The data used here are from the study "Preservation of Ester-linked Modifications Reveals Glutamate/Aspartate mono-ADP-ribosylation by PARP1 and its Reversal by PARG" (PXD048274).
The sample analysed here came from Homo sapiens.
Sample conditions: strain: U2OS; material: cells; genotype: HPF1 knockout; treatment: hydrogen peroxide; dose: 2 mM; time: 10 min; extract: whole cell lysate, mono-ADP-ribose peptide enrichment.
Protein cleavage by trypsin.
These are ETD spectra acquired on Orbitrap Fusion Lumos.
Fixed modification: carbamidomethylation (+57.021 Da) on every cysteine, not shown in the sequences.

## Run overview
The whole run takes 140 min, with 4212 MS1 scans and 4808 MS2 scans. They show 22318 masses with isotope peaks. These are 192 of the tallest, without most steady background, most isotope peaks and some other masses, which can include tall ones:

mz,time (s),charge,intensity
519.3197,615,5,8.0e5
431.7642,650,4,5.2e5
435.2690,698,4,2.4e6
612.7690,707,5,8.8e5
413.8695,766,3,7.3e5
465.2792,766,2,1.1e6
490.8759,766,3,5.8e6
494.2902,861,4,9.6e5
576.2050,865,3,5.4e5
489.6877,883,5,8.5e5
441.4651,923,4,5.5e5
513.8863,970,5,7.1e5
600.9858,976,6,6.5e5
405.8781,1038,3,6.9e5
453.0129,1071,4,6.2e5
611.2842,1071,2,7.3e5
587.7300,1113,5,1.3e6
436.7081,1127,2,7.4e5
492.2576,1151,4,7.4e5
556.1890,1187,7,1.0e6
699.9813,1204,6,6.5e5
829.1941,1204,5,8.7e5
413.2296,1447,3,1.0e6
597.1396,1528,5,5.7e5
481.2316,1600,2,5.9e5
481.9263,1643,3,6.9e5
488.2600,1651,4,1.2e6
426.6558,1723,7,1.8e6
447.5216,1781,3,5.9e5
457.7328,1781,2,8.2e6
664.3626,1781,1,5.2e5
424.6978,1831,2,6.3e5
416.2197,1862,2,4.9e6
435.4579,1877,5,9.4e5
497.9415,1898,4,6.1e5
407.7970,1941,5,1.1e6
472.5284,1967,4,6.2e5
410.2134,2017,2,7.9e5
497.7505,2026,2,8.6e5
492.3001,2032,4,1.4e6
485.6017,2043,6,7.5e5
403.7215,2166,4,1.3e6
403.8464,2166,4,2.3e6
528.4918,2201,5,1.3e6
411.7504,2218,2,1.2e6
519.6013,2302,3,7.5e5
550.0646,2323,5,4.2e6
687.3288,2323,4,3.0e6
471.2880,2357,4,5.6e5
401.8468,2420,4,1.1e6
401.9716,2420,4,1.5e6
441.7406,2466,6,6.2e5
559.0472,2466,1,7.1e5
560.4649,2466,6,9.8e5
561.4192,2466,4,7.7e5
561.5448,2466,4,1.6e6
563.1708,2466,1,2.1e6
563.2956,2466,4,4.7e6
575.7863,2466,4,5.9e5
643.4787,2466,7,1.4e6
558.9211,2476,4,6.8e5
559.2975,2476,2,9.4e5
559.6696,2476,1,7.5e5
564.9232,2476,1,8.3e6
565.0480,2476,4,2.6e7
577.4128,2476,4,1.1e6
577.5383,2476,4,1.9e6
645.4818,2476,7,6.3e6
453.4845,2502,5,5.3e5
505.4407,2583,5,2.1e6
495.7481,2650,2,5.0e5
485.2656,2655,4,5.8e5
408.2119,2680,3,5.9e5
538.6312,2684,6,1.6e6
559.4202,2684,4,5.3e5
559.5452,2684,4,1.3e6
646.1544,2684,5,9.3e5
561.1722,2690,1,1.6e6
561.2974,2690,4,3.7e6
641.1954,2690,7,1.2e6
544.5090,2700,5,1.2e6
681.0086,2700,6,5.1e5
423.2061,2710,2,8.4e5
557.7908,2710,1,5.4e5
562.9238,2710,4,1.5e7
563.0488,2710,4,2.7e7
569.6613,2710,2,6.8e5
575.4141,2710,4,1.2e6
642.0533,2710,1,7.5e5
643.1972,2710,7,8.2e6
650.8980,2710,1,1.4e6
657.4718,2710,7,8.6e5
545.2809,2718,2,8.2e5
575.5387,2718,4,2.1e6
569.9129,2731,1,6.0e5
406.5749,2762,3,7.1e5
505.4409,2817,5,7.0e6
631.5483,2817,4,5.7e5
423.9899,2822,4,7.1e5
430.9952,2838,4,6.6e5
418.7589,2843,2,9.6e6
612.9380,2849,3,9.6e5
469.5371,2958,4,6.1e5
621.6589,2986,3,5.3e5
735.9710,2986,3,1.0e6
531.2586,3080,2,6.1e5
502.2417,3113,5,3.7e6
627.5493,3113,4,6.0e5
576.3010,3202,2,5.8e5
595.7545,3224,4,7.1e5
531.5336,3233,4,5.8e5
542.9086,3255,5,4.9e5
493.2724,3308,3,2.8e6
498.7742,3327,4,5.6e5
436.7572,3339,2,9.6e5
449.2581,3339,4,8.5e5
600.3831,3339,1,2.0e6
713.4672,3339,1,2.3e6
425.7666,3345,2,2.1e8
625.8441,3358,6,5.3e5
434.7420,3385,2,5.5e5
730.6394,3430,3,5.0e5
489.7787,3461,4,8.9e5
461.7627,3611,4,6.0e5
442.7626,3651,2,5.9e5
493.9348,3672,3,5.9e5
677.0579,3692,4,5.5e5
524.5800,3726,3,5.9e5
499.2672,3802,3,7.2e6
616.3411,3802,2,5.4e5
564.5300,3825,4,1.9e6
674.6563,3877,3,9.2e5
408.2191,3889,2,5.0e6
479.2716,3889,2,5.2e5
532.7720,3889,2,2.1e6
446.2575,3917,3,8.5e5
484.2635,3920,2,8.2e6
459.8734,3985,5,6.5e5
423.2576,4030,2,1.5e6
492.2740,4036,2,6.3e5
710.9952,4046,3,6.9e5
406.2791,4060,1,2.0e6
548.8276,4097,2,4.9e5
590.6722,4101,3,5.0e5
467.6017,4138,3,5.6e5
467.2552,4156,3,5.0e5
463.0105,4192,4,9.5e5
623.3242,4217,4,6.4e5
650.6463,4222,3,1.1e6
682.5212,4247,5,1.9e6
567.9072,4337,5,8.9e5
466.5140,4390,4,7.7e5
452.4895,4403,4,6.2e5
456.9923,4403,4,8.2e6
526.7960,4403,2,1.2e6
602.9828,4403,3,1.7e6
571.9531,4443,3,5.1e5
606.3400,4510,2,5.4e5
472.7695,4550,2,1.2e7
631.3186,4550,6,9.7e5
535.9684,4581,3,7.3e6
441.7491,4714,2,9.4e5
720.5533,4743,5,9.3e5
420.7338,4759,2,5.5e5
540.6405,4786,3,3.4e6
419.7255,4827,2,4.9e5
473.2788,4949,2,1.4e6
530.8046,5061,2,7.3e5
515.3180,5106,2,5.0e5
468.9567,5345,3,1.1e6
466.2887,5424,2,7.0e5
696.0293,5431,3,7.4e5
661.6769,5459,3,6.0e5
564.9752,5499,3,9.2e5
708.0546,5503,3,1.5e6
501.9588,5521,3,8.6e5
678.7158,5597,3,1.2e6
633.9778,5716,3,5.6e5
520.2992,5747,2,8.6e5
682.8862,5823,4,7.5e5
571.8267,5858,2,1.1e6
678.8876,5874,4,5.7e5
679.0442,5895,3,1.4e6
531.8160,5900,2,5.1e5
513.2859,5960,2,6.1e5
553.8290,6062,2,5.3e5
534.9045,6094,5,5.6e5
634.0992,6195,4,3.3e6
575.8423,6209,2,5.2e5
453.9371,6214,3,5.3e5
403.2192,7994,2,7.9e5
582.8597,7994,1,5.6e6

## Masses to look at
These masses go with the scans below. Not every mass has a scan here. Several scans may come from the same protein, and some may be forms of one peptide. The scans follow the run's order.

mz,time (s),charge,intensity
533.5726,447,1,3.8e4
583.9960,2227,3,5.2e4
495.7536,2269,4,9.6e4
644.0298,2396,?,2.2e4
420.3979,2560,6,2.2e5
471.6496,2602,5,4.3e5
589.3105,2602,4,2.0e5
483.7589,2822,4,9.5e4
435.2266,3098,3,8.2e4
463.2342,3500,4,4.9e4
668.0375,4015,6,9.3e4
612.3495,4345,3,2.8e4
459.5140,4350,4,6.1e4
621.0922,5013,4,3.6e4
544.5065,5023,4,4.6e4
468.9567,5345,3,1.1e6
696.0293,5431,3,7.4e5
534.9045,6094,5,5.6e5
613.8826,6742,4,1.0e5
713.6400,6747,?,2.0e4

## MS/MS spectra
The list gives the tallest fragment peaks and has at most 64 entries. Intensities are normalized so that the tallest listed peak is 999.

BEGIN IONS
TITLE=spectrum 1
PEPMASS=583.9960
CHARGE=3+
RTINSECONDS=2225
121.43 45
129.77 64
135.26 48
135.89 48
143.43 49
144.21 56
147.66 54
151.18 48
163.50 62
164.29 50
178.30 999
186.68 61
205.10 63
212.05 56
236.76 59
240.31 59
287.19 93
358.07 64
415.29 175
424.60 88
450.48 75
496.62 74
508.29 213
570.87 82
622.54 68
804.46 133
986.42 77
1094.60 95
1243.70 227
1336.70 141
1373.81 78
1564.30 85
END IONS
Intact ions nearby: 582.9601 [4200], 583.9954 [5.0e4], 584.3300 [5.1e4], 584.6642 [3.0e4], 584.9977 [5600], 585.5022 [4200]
Peak annotations:
z2 +KR: 287.19
z3 +K: 415.29
z6 +FQN: 804.46
z10: 1243.70
c4: 508.29
c9: 1094.60
c11 +QN: 1336.70
Candidate: AYQKQPTIFQNKKR (0.90)

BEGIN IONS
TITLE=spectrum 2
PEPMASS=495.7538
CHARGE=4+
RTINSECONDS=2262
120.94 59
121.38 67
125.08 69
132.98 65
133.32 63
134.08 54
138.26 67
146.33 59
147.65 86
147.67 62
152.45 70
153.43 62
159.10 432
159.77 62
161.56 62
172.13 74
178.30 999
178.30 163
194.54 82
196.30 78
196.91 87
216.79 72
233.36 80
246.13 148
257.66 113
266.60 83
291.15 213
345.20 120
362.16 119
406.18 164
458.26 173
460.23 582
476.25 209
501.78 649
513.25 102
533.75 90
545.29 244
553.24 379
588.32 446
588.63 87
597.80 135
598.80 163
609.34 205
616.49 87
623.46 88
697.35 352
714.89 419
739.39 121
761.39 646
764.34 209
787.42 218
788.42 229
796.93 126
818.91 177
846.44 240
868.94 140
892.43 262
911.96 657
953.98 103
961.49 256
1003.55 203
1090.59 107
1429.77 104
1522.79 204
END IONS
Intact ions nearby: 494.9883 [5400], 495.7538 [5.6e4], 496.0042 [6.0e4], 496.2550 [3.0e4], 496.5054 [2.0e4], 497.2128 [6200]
Peak annotations:
y4: 476.25
z1 +R: 159.10
z2 +S: 246.13
z3 +V: 345.20
z4 +D: 460.23
z5 +K: 588.32
z7 +QA: 787.42
z8^2+ +K: 458.26
z9^2+ +S: 501.78
z10^2+ +S: 545.29
z11^2+ +K: 609.34
z13^2+ +NP: 714.89
z14^2+ +F: 788.42
c2 +LC: 291.15
c3 +D: 406.18
c4 +F: 553.24
c6 +NP: 764.34
c7 +K: 892.43
c9^2+ +SS: 533.75
c10^2+ +K: 597.80
c12^2+ +QA: 697.35
c13^2+ +K: 761.39
c14^2+ +D: 818.91
c16^2+ +VS: 911.96
z9+H: 1003.55
z10+H: 1090.59
z13+H: 1429.77
Candidate: LCDFNPKSSKQAKDVSR (0.99)

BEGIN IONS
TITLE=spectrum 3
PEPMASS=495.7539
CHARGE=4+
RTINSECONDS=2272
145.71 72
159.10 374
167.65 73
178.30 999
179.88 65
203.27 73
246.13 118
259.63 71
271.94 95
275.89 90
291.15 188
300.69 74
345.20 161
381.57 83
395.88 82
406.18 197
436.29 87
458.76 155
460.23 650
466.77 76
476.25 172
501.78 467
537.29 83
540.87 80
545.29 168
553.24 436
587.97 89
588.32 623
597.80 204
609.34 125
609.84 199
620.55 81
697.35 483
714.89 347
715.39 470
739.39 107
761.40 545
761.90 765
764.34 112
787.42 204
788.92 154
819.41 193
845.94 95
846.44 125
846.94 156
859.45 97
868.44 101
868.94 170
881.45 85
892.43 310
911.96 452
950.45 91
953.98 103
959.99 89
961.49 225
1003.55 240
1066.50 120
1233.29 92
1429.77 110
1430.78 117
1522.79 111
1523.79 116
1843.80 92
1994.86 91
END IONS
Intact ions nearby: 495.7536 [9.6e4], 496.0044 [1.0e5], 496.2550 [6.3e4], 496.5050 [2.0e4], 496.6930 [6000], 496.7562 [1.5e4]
The same precursor as scan 2 and at about the same time. The peaks in common include that scan's z3, z4, z5, z7, z9^2+, z10^2+, z11^2+ and z13^2+.
Peak annotations:
y4: 476.25
z1 +R: 159.10
z2 +S: 246.13
z3 +V: 345.20
z4 +D: 460.23
z5 +K: 588.32
z7 +QA: 787.42
z9^2+ +SK: 501.78
z10^2+ +S: 545.29
z11^2+ +K: 609.34
z13^2+ +NP: 714.89
z15^2+ +DF: 845.94
c2 +LC: 291.15
c3 +D: 406.18
c4 +F: 553.24
c6 +NP: 764.34
c7 +K: 892.43
c9 +SS: 1066.50
c10^2+ +K: 597.80
c12^2+ +QA: 697.35
c13^2+ +K: 761.40
c15^2+ +DV: 868.44
c16^2+ +S: 911.96
z9+H: 1003.55
z13+H: 1429.77
z13^2+ iso1: 715.39
c13^2+ iso1: 761.90
z15^2+ iso1: 846.44
z15^2+ iso2: 846.94
c15^2+ iso1: 868.94
z13+H iso1: 1430.78
Candidate: LCDFNPKSSKQAKDVSR (0.99)

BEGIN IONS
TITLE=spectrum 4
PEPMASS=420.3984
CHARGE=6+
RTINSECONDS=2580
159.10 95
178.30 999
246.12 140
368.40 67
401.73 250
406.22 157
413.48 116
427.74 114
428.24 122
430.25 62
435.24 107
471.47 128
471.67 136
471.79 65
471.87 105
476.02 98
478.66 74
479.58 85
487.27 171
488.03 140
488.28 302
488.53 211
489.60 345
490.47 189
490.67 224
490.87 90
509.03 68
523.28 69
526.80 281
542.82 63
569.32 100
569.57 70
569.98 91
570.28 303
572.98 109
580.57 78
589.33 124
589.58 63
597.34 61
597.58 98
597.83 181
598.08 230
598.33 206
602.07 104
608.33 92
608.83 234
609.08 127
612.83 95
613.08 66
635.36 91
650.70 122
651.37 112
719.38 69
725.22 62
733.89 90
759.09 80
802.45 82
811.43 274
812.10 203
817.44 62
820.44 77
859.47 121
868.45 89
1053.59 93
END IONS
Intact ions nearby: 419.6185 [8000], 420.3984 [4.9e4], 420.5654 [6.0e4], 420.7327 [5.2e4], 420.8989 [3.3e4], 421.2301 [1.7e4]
Peak annotations: nothing assigned
Candidate: no reliable match

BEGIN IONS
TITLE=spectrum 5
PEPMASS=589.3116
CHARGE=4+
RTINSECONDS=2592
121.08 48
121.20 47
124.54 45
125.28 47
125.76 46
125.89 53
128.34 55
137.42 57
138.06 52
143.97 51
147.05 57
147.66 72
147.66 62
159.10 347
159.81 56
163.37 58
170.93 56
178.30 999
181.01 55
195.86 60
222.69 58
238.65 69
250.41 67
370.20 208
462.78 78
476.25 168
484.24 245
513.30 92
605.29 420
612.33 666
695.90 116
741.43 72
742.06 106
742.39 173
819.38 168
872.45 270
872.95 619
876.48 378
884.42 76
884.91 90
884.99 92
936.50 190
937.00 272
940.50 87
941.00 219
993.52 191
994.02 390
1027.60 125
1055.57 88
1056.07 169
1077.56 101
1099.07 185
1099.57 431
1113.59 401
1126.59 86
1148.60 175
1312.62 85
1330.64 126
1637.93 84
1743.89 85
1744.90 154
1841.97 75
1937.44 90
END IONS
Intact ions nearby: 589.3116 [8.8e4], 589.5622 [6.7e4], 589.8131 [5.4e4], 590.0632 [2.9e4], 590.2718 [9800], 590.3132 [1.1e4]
Peak annotations:
z1 +R: 159.10
z3 +NP: 370.20
z4 +N: 484.24
z5 +K: 612.33
z8^2+ +AIK: 462.78
z9^2+ +T: 513.30
z16^2+: 940.50
z19^3+ +DTK: 742.06
c4: 476.25
c5 +E: 605.29
c7 +DV: 819.38
c11: 1330.64
c15: 1743.89
c15^2+: 872.45
c16^2+ +K: 936.50
c17^2+ +N: 993.52
c19^2+ +NP: 1099.07
z6+H: 741.43
z19^3+ iso1: 742.39
c16^2+ iso1: 937.00
c17^2+ iso1: 994.02
c19^2+ iso1: 1099.57
c15 iso1: 1744.90
Candidate: NDTKEDVFVHQTAIKKNNPR (0.99)

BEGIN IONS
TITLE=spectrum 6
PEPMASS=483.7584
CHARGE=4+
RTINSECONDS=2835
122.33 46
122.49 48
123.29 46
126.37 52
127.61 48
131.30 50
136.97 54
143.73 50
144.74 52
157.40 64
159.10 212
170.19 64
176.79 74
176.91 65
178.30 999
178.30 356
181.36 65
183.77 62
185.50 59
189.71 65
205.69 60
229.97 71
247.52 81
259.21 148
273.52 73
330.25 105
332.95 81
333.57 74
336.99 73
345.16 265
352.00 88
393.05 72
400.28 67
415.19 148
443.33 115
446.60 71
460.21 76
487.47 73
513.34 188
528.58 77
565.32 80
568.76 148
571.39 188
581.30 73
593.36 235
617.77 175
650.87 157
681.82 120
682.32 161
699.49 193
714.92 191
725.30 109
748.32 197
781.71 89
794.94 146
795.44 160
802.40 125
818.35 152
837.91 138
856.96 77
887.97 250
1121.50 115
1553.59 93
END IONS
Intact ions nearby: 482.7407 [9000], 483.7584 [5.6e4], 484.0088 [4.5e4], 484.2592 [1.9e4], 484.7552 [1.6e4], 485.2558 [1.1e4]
Peak annotations:
z1 +R: 159.10
z3 +EG: 345.16
z6 +DKC: 748.32
z10^2+: 617.77
z11^2+ +K: 681.82
z13^2+ +LQ: 802.40
z14^2+ +A: 837.91
c2 +KL: 259.21
c3 +A: 330.25
c4 +L: 443.33
c5 +Q: 571.39
c6 +K: 699.49
c9^2+ +NVI: 513.34
c10^2+ +C: 593.36
c11^2+ +D: 650.87
c12^2+ +K: 714.92
c13^2+ +C: 794.94
c15^2+ +EG: 887.97
z9+H: 1121.50
z11^2+ iso1: 682.32
c13^2+ iso1: 795.44
Candidate: KLALQKNVICDKCEGR (0.99)

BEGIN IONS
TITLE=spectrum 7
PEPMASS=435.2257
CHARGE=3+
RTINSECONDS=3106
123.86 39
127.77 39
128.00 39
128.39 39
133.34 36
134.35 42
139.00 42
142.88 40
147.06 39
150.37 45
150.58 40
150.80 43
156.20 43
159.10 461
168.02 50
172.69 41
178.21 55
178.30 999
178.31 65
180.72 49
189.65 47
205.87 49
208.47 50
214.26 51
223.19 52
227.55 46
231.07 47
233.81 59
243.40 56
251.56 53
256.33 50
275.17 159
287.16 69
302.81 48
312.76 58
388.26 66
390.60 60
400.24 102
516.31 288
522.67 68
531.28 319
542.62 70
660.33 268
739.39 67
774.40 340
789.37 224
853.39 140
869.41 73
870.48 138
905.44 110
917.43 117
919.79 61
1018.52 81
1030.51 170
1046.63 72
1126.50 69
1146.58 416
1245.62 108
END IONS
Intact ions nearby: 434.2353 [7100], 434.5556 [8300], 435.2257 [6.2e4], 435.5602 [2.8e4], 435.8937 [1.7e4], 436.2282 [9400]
Peak annotations:
z1 +R: 159.10
z2 +Q: 287.16
z3 +L: 400.24
z4 +M: 531.28
z5 +E: 660.33
z6 +E: 789.37
z7 +Q: 917.43
z8 +L: 1030.51
c2 +EK: 275.17
c3 +L: 388.26
c4 +Q: 516.31
c6 +EE: 774.40
c7 +M: 905.44
c8 +L: 1018.52
c9 +Q: 1146.58
Candidate: EKLQEEMLQR (0.99)

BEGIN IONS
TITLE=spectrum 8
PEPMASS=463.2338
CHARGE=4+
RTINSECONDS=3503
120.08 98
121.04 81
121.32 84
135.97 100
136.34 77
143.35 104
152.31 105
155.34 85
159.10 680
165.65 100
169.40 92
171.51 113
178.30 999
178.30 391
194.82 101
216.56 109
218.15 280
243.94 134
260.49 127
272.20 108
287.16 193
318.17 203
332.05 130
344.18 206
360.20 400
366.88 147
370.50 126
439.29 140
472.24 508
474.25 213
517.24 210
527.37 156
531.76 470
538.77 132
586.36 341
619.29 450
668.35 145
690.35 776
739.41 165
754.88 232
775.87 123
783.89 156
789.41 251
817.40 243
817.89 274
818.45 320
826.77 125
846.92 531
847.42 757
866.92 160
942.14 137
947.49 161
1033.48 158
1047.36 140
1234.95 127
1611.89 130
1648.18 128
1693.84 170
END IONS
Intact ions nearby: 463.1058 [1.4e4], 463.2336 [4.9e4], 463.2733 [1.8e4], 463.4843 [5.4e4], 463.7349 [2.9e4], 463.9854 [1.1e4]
Peak annotations:
y3 +GQR: 360.20
z1 +R: 159.10
z2 +Q: 287.16
z3 +G: 344.18
z4 +Q: 472.24
z7 +GIF: 789.41
z9 +ED: 1033.48
z9^2+: 517.24
z14^2+: 817.40
z15^2+ +V: 866.92
c2 +TV: 218.15
c7: 818.45
c8 +E: 947.49
c8^2+: 474.25
c9^2+ +D: 531.76
c12^2+ +GIF: 690.35
c15^2+ +QGQ: 846.92
z14^2+ iso1: 817.89
c15^2+ iso1: 847.42
Candidate: TVKHFSTEDGIFQGQR (0.99)

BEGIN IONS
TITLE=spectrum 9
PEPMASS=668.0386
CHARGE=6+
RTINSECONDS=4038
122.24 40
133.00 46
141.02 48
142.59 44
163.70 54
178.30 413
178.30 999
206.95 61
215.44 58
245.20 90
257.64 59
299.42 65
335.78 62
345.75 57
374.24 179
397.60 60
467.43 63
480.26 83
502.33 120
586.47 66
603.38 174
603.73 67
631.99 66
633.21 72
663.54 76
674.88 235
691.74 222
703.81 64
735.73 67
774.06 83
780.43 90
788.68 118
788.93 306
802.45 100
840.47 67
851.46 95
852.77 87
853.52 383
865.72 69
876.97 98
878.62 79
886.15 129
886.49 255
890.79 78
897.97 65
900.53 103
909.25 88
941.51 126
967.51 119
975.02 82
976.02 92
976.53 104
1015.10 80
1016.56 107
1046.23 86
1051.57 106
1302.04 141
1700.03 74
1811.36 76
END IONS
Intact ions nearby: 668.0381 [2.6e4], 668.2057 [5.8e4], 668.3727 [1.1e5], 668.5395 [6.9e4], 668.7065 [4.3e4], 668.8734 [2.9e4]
Peak annotations: nothing assigned
Candidate: no confident match

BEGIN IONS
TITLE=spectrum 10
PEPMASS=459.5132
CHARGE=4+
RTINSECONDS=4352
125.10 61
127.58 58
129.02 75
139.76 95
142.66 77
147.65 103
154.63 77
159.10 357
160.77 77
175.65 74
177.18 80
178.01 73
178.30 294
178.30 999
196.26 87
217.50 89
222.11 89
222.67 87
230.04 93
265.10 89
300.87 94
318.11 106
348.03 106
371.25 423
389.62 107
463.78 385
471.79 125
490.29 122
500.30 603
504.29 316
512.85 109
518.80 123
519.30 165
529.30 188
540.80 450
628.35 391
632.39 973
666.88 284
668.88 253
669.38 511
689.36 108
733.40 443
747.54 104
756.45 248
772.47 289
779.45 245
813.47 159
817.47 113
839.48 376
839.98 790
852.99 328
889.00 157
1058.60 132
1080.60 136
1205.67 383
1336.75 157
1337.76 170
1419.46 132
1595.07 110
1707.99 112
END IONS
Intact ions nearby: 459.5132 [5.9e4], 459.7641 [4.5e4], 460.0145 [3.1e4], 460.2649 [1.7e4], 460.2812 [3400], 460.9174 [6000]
Peak annotations:
y6: 772.47
z1 +R: 159.10
z3 +VI: 371.25
z4 +E: 500.30
z5 +Q: 628.35
z6 +K: 756.45
z7 +G: 813.47
z8^2+ +L: 463.78
z9^2+ +M: 529.30
z11^2+ +KF: 666.88
z14^2+ +KPF: 852.99
c4: 504.29
c5 +K: 632.39
c6 +F: 779.45
c9 +MLG: 1080.60
c9^2+: 540.80
c11 +KQ: 1336.75
c11^2+: 668.88
c12^2+ +E: 733.40
c14^2+ +VI: 839.48
z9+H: 1058.60
z10+H: 1205.67
c11 iso1: 1337.76
Candidate: NKPFKFMLGKQEVIR (0.99)

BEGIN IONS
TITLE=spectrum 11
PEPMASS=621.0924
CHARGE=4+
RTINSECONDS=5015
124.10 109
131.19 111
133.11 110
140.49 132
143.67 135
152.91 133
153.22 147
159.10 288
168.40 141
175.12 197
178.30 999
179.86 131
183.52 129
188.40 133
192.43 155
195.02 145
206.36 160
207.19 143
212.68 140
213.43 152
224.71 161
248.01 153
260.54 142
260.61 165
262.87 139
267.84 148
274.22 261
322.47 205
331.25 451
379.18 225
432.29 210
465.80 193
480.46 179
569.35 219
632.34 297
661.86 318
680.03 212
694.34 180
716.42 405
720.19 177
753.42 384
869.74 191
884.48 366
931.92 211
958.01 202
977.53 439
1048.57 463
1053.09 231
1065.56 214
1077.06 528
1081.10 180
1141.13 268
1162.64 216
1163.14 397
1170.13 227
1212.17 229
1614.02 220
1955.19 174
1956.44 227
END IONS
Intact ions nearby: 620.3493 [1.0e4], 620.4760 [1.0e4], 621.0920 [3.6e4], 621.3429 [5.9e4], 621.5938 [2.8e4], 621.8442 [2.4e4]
Peak annotations:
y1 +R: 175.12
z1 +R: 159.10
z3 +GY: 379.18
z5 +RP: 632.34
z13^2+: 753.42
c2 +KK: 274.22
c3 +G: 331.25
c4 +T: 432.29
c5 +H: 569.35
c6 +F: 716.42
c8 +NF: 977.53
c9 +A: 1048.57
c19^2+: 1081.10
c20^2+ +Y: 1162.64
c20^2+ iso1: 1163.14
Candidate: KKGTHFNFAIVFTDVKRPGYR (0.99)

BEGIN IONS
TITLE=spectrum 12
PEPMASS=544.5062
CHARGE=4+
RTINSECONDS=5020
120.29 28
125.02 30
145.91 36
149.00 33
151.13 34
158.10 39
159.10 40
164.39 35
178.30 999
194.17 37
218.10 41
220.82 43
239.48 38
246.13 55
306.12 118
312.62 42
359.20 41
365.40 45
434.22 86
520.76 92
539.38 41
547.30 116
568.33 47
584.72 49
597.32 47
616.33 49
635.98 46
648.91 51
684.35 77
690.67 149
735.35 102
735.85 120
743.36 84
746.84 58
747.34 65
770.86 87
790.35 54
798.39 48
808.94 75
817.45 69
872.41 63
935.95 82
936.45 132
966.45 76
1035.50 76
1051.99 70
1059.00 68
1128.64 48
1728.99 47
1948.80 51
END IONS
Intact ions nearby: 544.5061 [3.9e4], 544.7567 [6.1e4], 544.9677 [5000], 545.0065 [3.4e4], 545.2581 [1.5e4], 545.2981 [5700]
Peak annotations:
z1 +R: 159.10
z2 +S: 246.13
z5 +LTH: 597.32
z6 +S: 684.35
z10^2+: 520.76
z13^2+ +DQW: 735.35
z16^2+ +KIC: 935.95
c2 +CQ: 306.12
c3 +K: 434.22
c4 +I: 547.30
c12^2+: 746.84
c13^2+ +S: 790.35
z13^2+ iso1: 735.85
c12^2+ iso1: 747.34
z16^2+ iso1: 936.45
Candidate: CQKICDQWDALGSLTHSR (0.99)

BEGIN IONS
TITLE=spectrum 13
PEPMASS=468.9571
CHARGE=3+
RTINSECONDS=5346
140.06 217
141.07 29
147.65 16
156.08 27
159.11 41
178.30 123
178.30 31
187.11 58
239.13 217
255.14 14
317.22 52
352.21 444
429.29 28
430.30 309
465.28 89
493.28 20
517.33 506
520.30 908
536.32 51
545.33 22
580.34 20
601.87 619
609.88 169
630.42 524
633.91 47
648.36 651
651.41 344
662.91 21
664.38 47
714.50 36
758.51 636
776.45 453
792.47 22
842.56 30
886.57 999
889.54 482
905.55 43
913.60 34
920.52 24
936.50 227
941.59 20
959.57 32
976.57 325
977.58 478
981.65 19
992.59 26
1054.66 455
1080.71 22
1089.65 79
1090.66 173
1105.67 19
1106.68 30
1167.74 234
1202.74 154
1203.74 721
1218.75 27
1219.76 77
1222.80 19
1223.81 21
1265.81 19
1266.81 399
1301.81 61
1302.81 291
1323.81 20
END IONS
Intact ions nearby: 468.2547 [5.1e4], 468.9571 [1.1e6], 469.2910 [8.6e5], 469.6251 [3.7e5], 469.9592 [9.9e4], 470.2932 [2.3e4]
Peak annotations:
y1 +H: 156.08
y2 +V: 255.14
y4 +PL: 465.28
y5 +A: 536.32
y6 +Q: 664.38
y7 +K: 792.47
y8 +L: 905.55
y9 +S: 992.59
y10 +I: 1105.67
y11 +L: 1218.75
z1 +H: 140.06
z2 +V: 239.13
z3 +L: 352.21
z5 +AP: 520.30
z6 +Q: 648.36
z7 +K: 776.45
z8 +L: 889.54
z9 +S: 976.57
z10 +I: 1089.65
z10^2+: 545.33
z11 +L: 1202.74
z11^2+: 601.87
z12 +V: 1301.81
z12^2+: 651.41
c3 +SVL: 317.22
c4 +I: 430.30
c5 +S: 517.33
c6 +L: 630.42
c7 +K: 758.51
c8 +Q: 886.57
c10 +AP: 1054.66
c11 +L: 1167.74
c12 +V: 1266.81
c12^2+: 633.91
z9+H: 977.58
z10+H: 1090.66
z11+H: 1203.74
z12+H: 1302.81
c4-H: 429.29
c12-H: 1265.81
Candidate: SVLISLKQAPLVH (0.99)

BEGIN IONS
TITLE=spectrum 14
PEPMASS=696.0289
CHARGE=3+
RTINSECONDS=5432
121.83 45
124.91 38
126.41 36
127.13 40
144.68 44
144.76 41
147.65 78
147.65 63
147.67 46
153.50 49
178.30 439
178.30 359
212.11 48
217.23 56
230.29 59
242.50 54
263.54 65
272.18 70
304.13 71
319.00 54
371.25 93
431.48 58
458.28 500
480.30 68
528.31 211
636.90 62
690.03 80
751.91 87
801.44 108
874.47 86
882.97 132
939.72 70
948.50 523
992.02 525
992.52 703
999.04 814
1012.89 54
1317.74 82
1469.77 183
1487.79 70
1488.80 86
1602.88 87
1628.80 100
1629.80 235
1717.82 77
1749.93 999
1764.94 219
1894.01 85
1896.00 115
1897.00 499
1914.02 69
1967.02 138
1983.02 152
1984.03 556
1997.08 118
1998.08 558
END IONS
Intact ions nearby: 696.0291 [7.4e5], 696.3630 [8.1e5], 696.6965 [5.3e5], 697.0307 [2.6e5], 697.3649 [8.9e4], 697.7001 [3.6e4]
Peak annotations:
y16: 1764.94
z2 +IR: 272.18
z3 +V: 371.25
z4 +S: 458.28
z7 +QKC: 874.47
z17: 1896.00
z17^2+: 948.50
z18 +S: 1983.02
z18^2+: 992.02
c14: 1469.77
c15 +C: 1629.80
z14+H: 1487.79
z16+H: 1749.93
z17+H: 1897.00
z18+H: 1984.03
c15-H: 1628.80
z18^2+ iso1: 992.52
z14+H iso1: 1488.80
Candidate: SSFYVNGLTLGGQKCSVIR (0.90)

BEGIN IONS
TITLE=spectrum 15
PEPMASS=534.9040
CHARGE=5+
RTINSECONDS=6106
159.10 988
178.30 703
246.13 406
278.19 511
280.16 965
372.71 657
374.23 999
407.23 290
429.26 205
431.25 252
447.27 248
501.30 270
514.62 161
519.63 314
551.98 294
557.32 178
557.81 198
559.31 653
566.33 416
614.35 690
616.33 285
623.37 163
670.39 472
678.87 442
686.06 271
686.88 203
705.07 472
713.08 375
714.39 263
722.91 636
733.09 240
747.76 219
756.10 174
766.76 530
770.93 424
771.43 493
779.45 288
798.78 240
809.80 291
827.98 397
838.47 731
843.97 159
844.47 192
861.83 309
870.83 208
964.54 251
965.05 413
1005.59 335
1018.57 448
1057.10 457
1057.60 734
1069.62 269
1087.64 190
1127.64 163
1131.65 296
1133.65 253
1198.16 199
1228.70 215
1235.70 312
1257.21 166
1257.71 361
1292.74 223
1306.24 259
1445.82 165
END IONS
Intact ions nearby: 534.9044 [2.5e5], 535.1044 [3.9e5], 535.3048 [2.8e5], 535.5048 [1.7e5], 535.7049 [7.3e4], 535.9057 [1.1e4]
Peak annotations:
y4: 447.27
z1 +R: 159.10
z2 +S: 246.13
z3 +K: 374.23
z4 +G: 431.25
z5 +Q: 559.31
z5^2+: 280.16
z6 +G: 616.33
z7^2+ +K: 372.71
z8^2+ +L: 429.26
z10^2+ +EQ: 557.81
z11^2+ +L: 614.35
z12^2+ +E: 678.87
z13^2+ +A: 714.39
z14^2+ +L: 770.93
z15^3+ +L: 551.98
z18^3+ +NKI: 670.39
z19^3+ +Q: 713.08
z21^3+ +EQ: 798.78
c2 +FL: 278.19
c3 +E: 407.23
c8: 1018.57
c9 +L: 1131.65
c9^2+: 566.33
c12^2+ +LAE: 722.91
c13^2+ +L: 779.45
c14^2+ +E: 843.97
c16^2+ +QL: 964.54
c17^3+ +K: 686.06
c18^2+ +G: 1057.10
c18^3+: 705.07
c19^3+ +Q: 747.76
c20^3+ +G: 766.76
c22^2+ +KS: 1257.21
c22^3+: 838.47
z11+H: 1228.70
z14^2+ iso1: 771.43
c14^2+ iso1: 844.47
c16^2+ iso1: 965.05
c18^2+ iso1: 1057.60
c22^2+ iso1: 1257.71
Candidate: FLEQQNKILLAELEQLKGQGKSR (0.99)

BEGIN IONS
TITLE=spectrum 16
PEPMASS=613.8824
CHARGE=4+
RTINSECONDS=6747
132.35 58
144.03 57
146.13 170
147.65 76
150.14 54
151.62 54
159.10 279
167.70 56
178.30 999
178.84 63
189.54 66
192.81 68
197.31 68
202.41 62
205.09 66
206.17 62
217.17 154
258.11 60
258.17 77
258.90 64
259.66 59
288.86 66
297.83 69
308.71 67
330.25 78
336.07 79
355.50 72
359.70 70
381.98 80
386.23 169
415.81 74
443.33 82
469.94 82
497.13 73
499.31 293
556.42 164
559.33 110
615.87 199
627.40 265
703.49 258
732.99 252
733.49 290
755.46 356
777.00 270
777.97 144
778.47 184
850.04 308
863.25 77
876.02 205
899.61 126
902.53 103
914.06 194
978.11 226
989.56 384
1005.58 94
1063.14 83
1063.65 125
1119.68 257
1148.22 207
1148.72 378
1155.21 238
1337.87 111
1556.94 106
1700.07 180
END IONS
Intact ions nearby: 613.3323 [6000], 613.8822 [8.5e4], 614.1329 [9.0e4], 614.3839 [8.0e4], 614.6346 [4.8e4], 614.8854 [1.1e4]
Peak annotations:
y8: 1005.58
z1 +R: 159.10
z2 +V: 258.17
z3 +Q: 386.23
z4 +I: 499.31
z5 +K: 627.40
z6 +Q: 755.46
z7 +F: 902.53
z8 +S: 989.56
z9^2+ +K: 559.33
z10^2+ +L: 615.87
z13^2+ +VPQ: 777.97
z15^2+ +VP: 876.02
c1 +K: 146.13
c2 +A: 217.17
c3 +I: 330.25
c4 +I: 443.33
c5 +I: 556.42
c6 +F: 703.49
c8 +VP: 899.61
c13^2+: 732.99
c15^2+ +SF: 850.04
c16^2+ +Q: 914.06
c17^2+ +K: 978.11
c20^2+ +IQV: 1148.22
c13^2+ iso1: 733.49
z13^2+ iso1: 778.47
c20^2+ iso1: 1148.72
Candidate: KAIIIFVPVPQLKSFQKIQVR (0.99)

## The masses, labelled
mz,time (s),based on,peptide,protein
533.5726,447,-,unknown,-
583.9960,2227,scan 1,AYQKQPTIFQNKKR,RPS11
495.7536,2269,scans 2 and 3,LCDFNPKSSKQAKDVSR,CLTA
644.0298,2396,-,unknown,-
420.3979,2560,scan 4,unknown,-
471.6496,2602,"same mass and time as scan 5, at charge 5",NDTKEDVFVHQTAIKKNNPR,YBX1 (or a close relative)
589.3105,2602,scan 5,NDTKEDVFVHQTAIKKNNPR,YBX1 (or a close relative)
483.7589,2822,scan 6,KLALQKNVICDKCEGR,DNAJA1
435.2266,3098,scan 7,EKLQEEMLQR,VIM
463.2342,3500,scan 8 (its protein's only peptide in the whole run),TVKHFSTEDGIFQGQR,WDR74 (rests on one peptide)
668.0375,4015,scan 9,unknown,-
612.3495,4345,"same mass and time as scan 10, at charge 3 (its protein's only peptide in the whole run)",NKPFKFMLGKQEVIR,FKBP1A (or a close relative) (rests on one peptide)
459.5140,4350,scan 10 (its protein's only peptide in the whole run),NKPFKFMLGKQEVIR,FKBP1A (or a close relative) (rests on one peptide)
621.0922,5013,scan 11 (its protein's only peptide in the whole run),KKGTHFNFAIVFTDVKRPGYR,SAP18 (rests on one peptide)
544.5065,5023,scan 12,CQKICDQWDALGSLTHSR,ACTN4
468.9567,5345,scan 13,SVLISLKQAPLVH,CLTA
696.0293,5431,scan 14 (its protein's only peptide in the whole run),SSFYVNGLTLGGQKCSVIR,PFN1 (rests on one peptide)
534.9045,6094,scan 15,FLEQQNKILLAELEQLKGQGKSR,VIM
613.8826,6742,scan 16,KAIIIFVPVPQLKSFQKIQVR,RPS7
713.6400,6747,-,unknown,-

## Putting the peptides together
- Scans 2, 3 and 13: 2 peptides of Clathrin light chain A (CLTA, P09496). These scans cover residues 217-233 and 236-248 of its 248 residues.
- Scans 7 and 15: 2 peptides of Vimentin (VIM, P08670). These scans cover residues 123-145 and 187-196 of its 466 residues.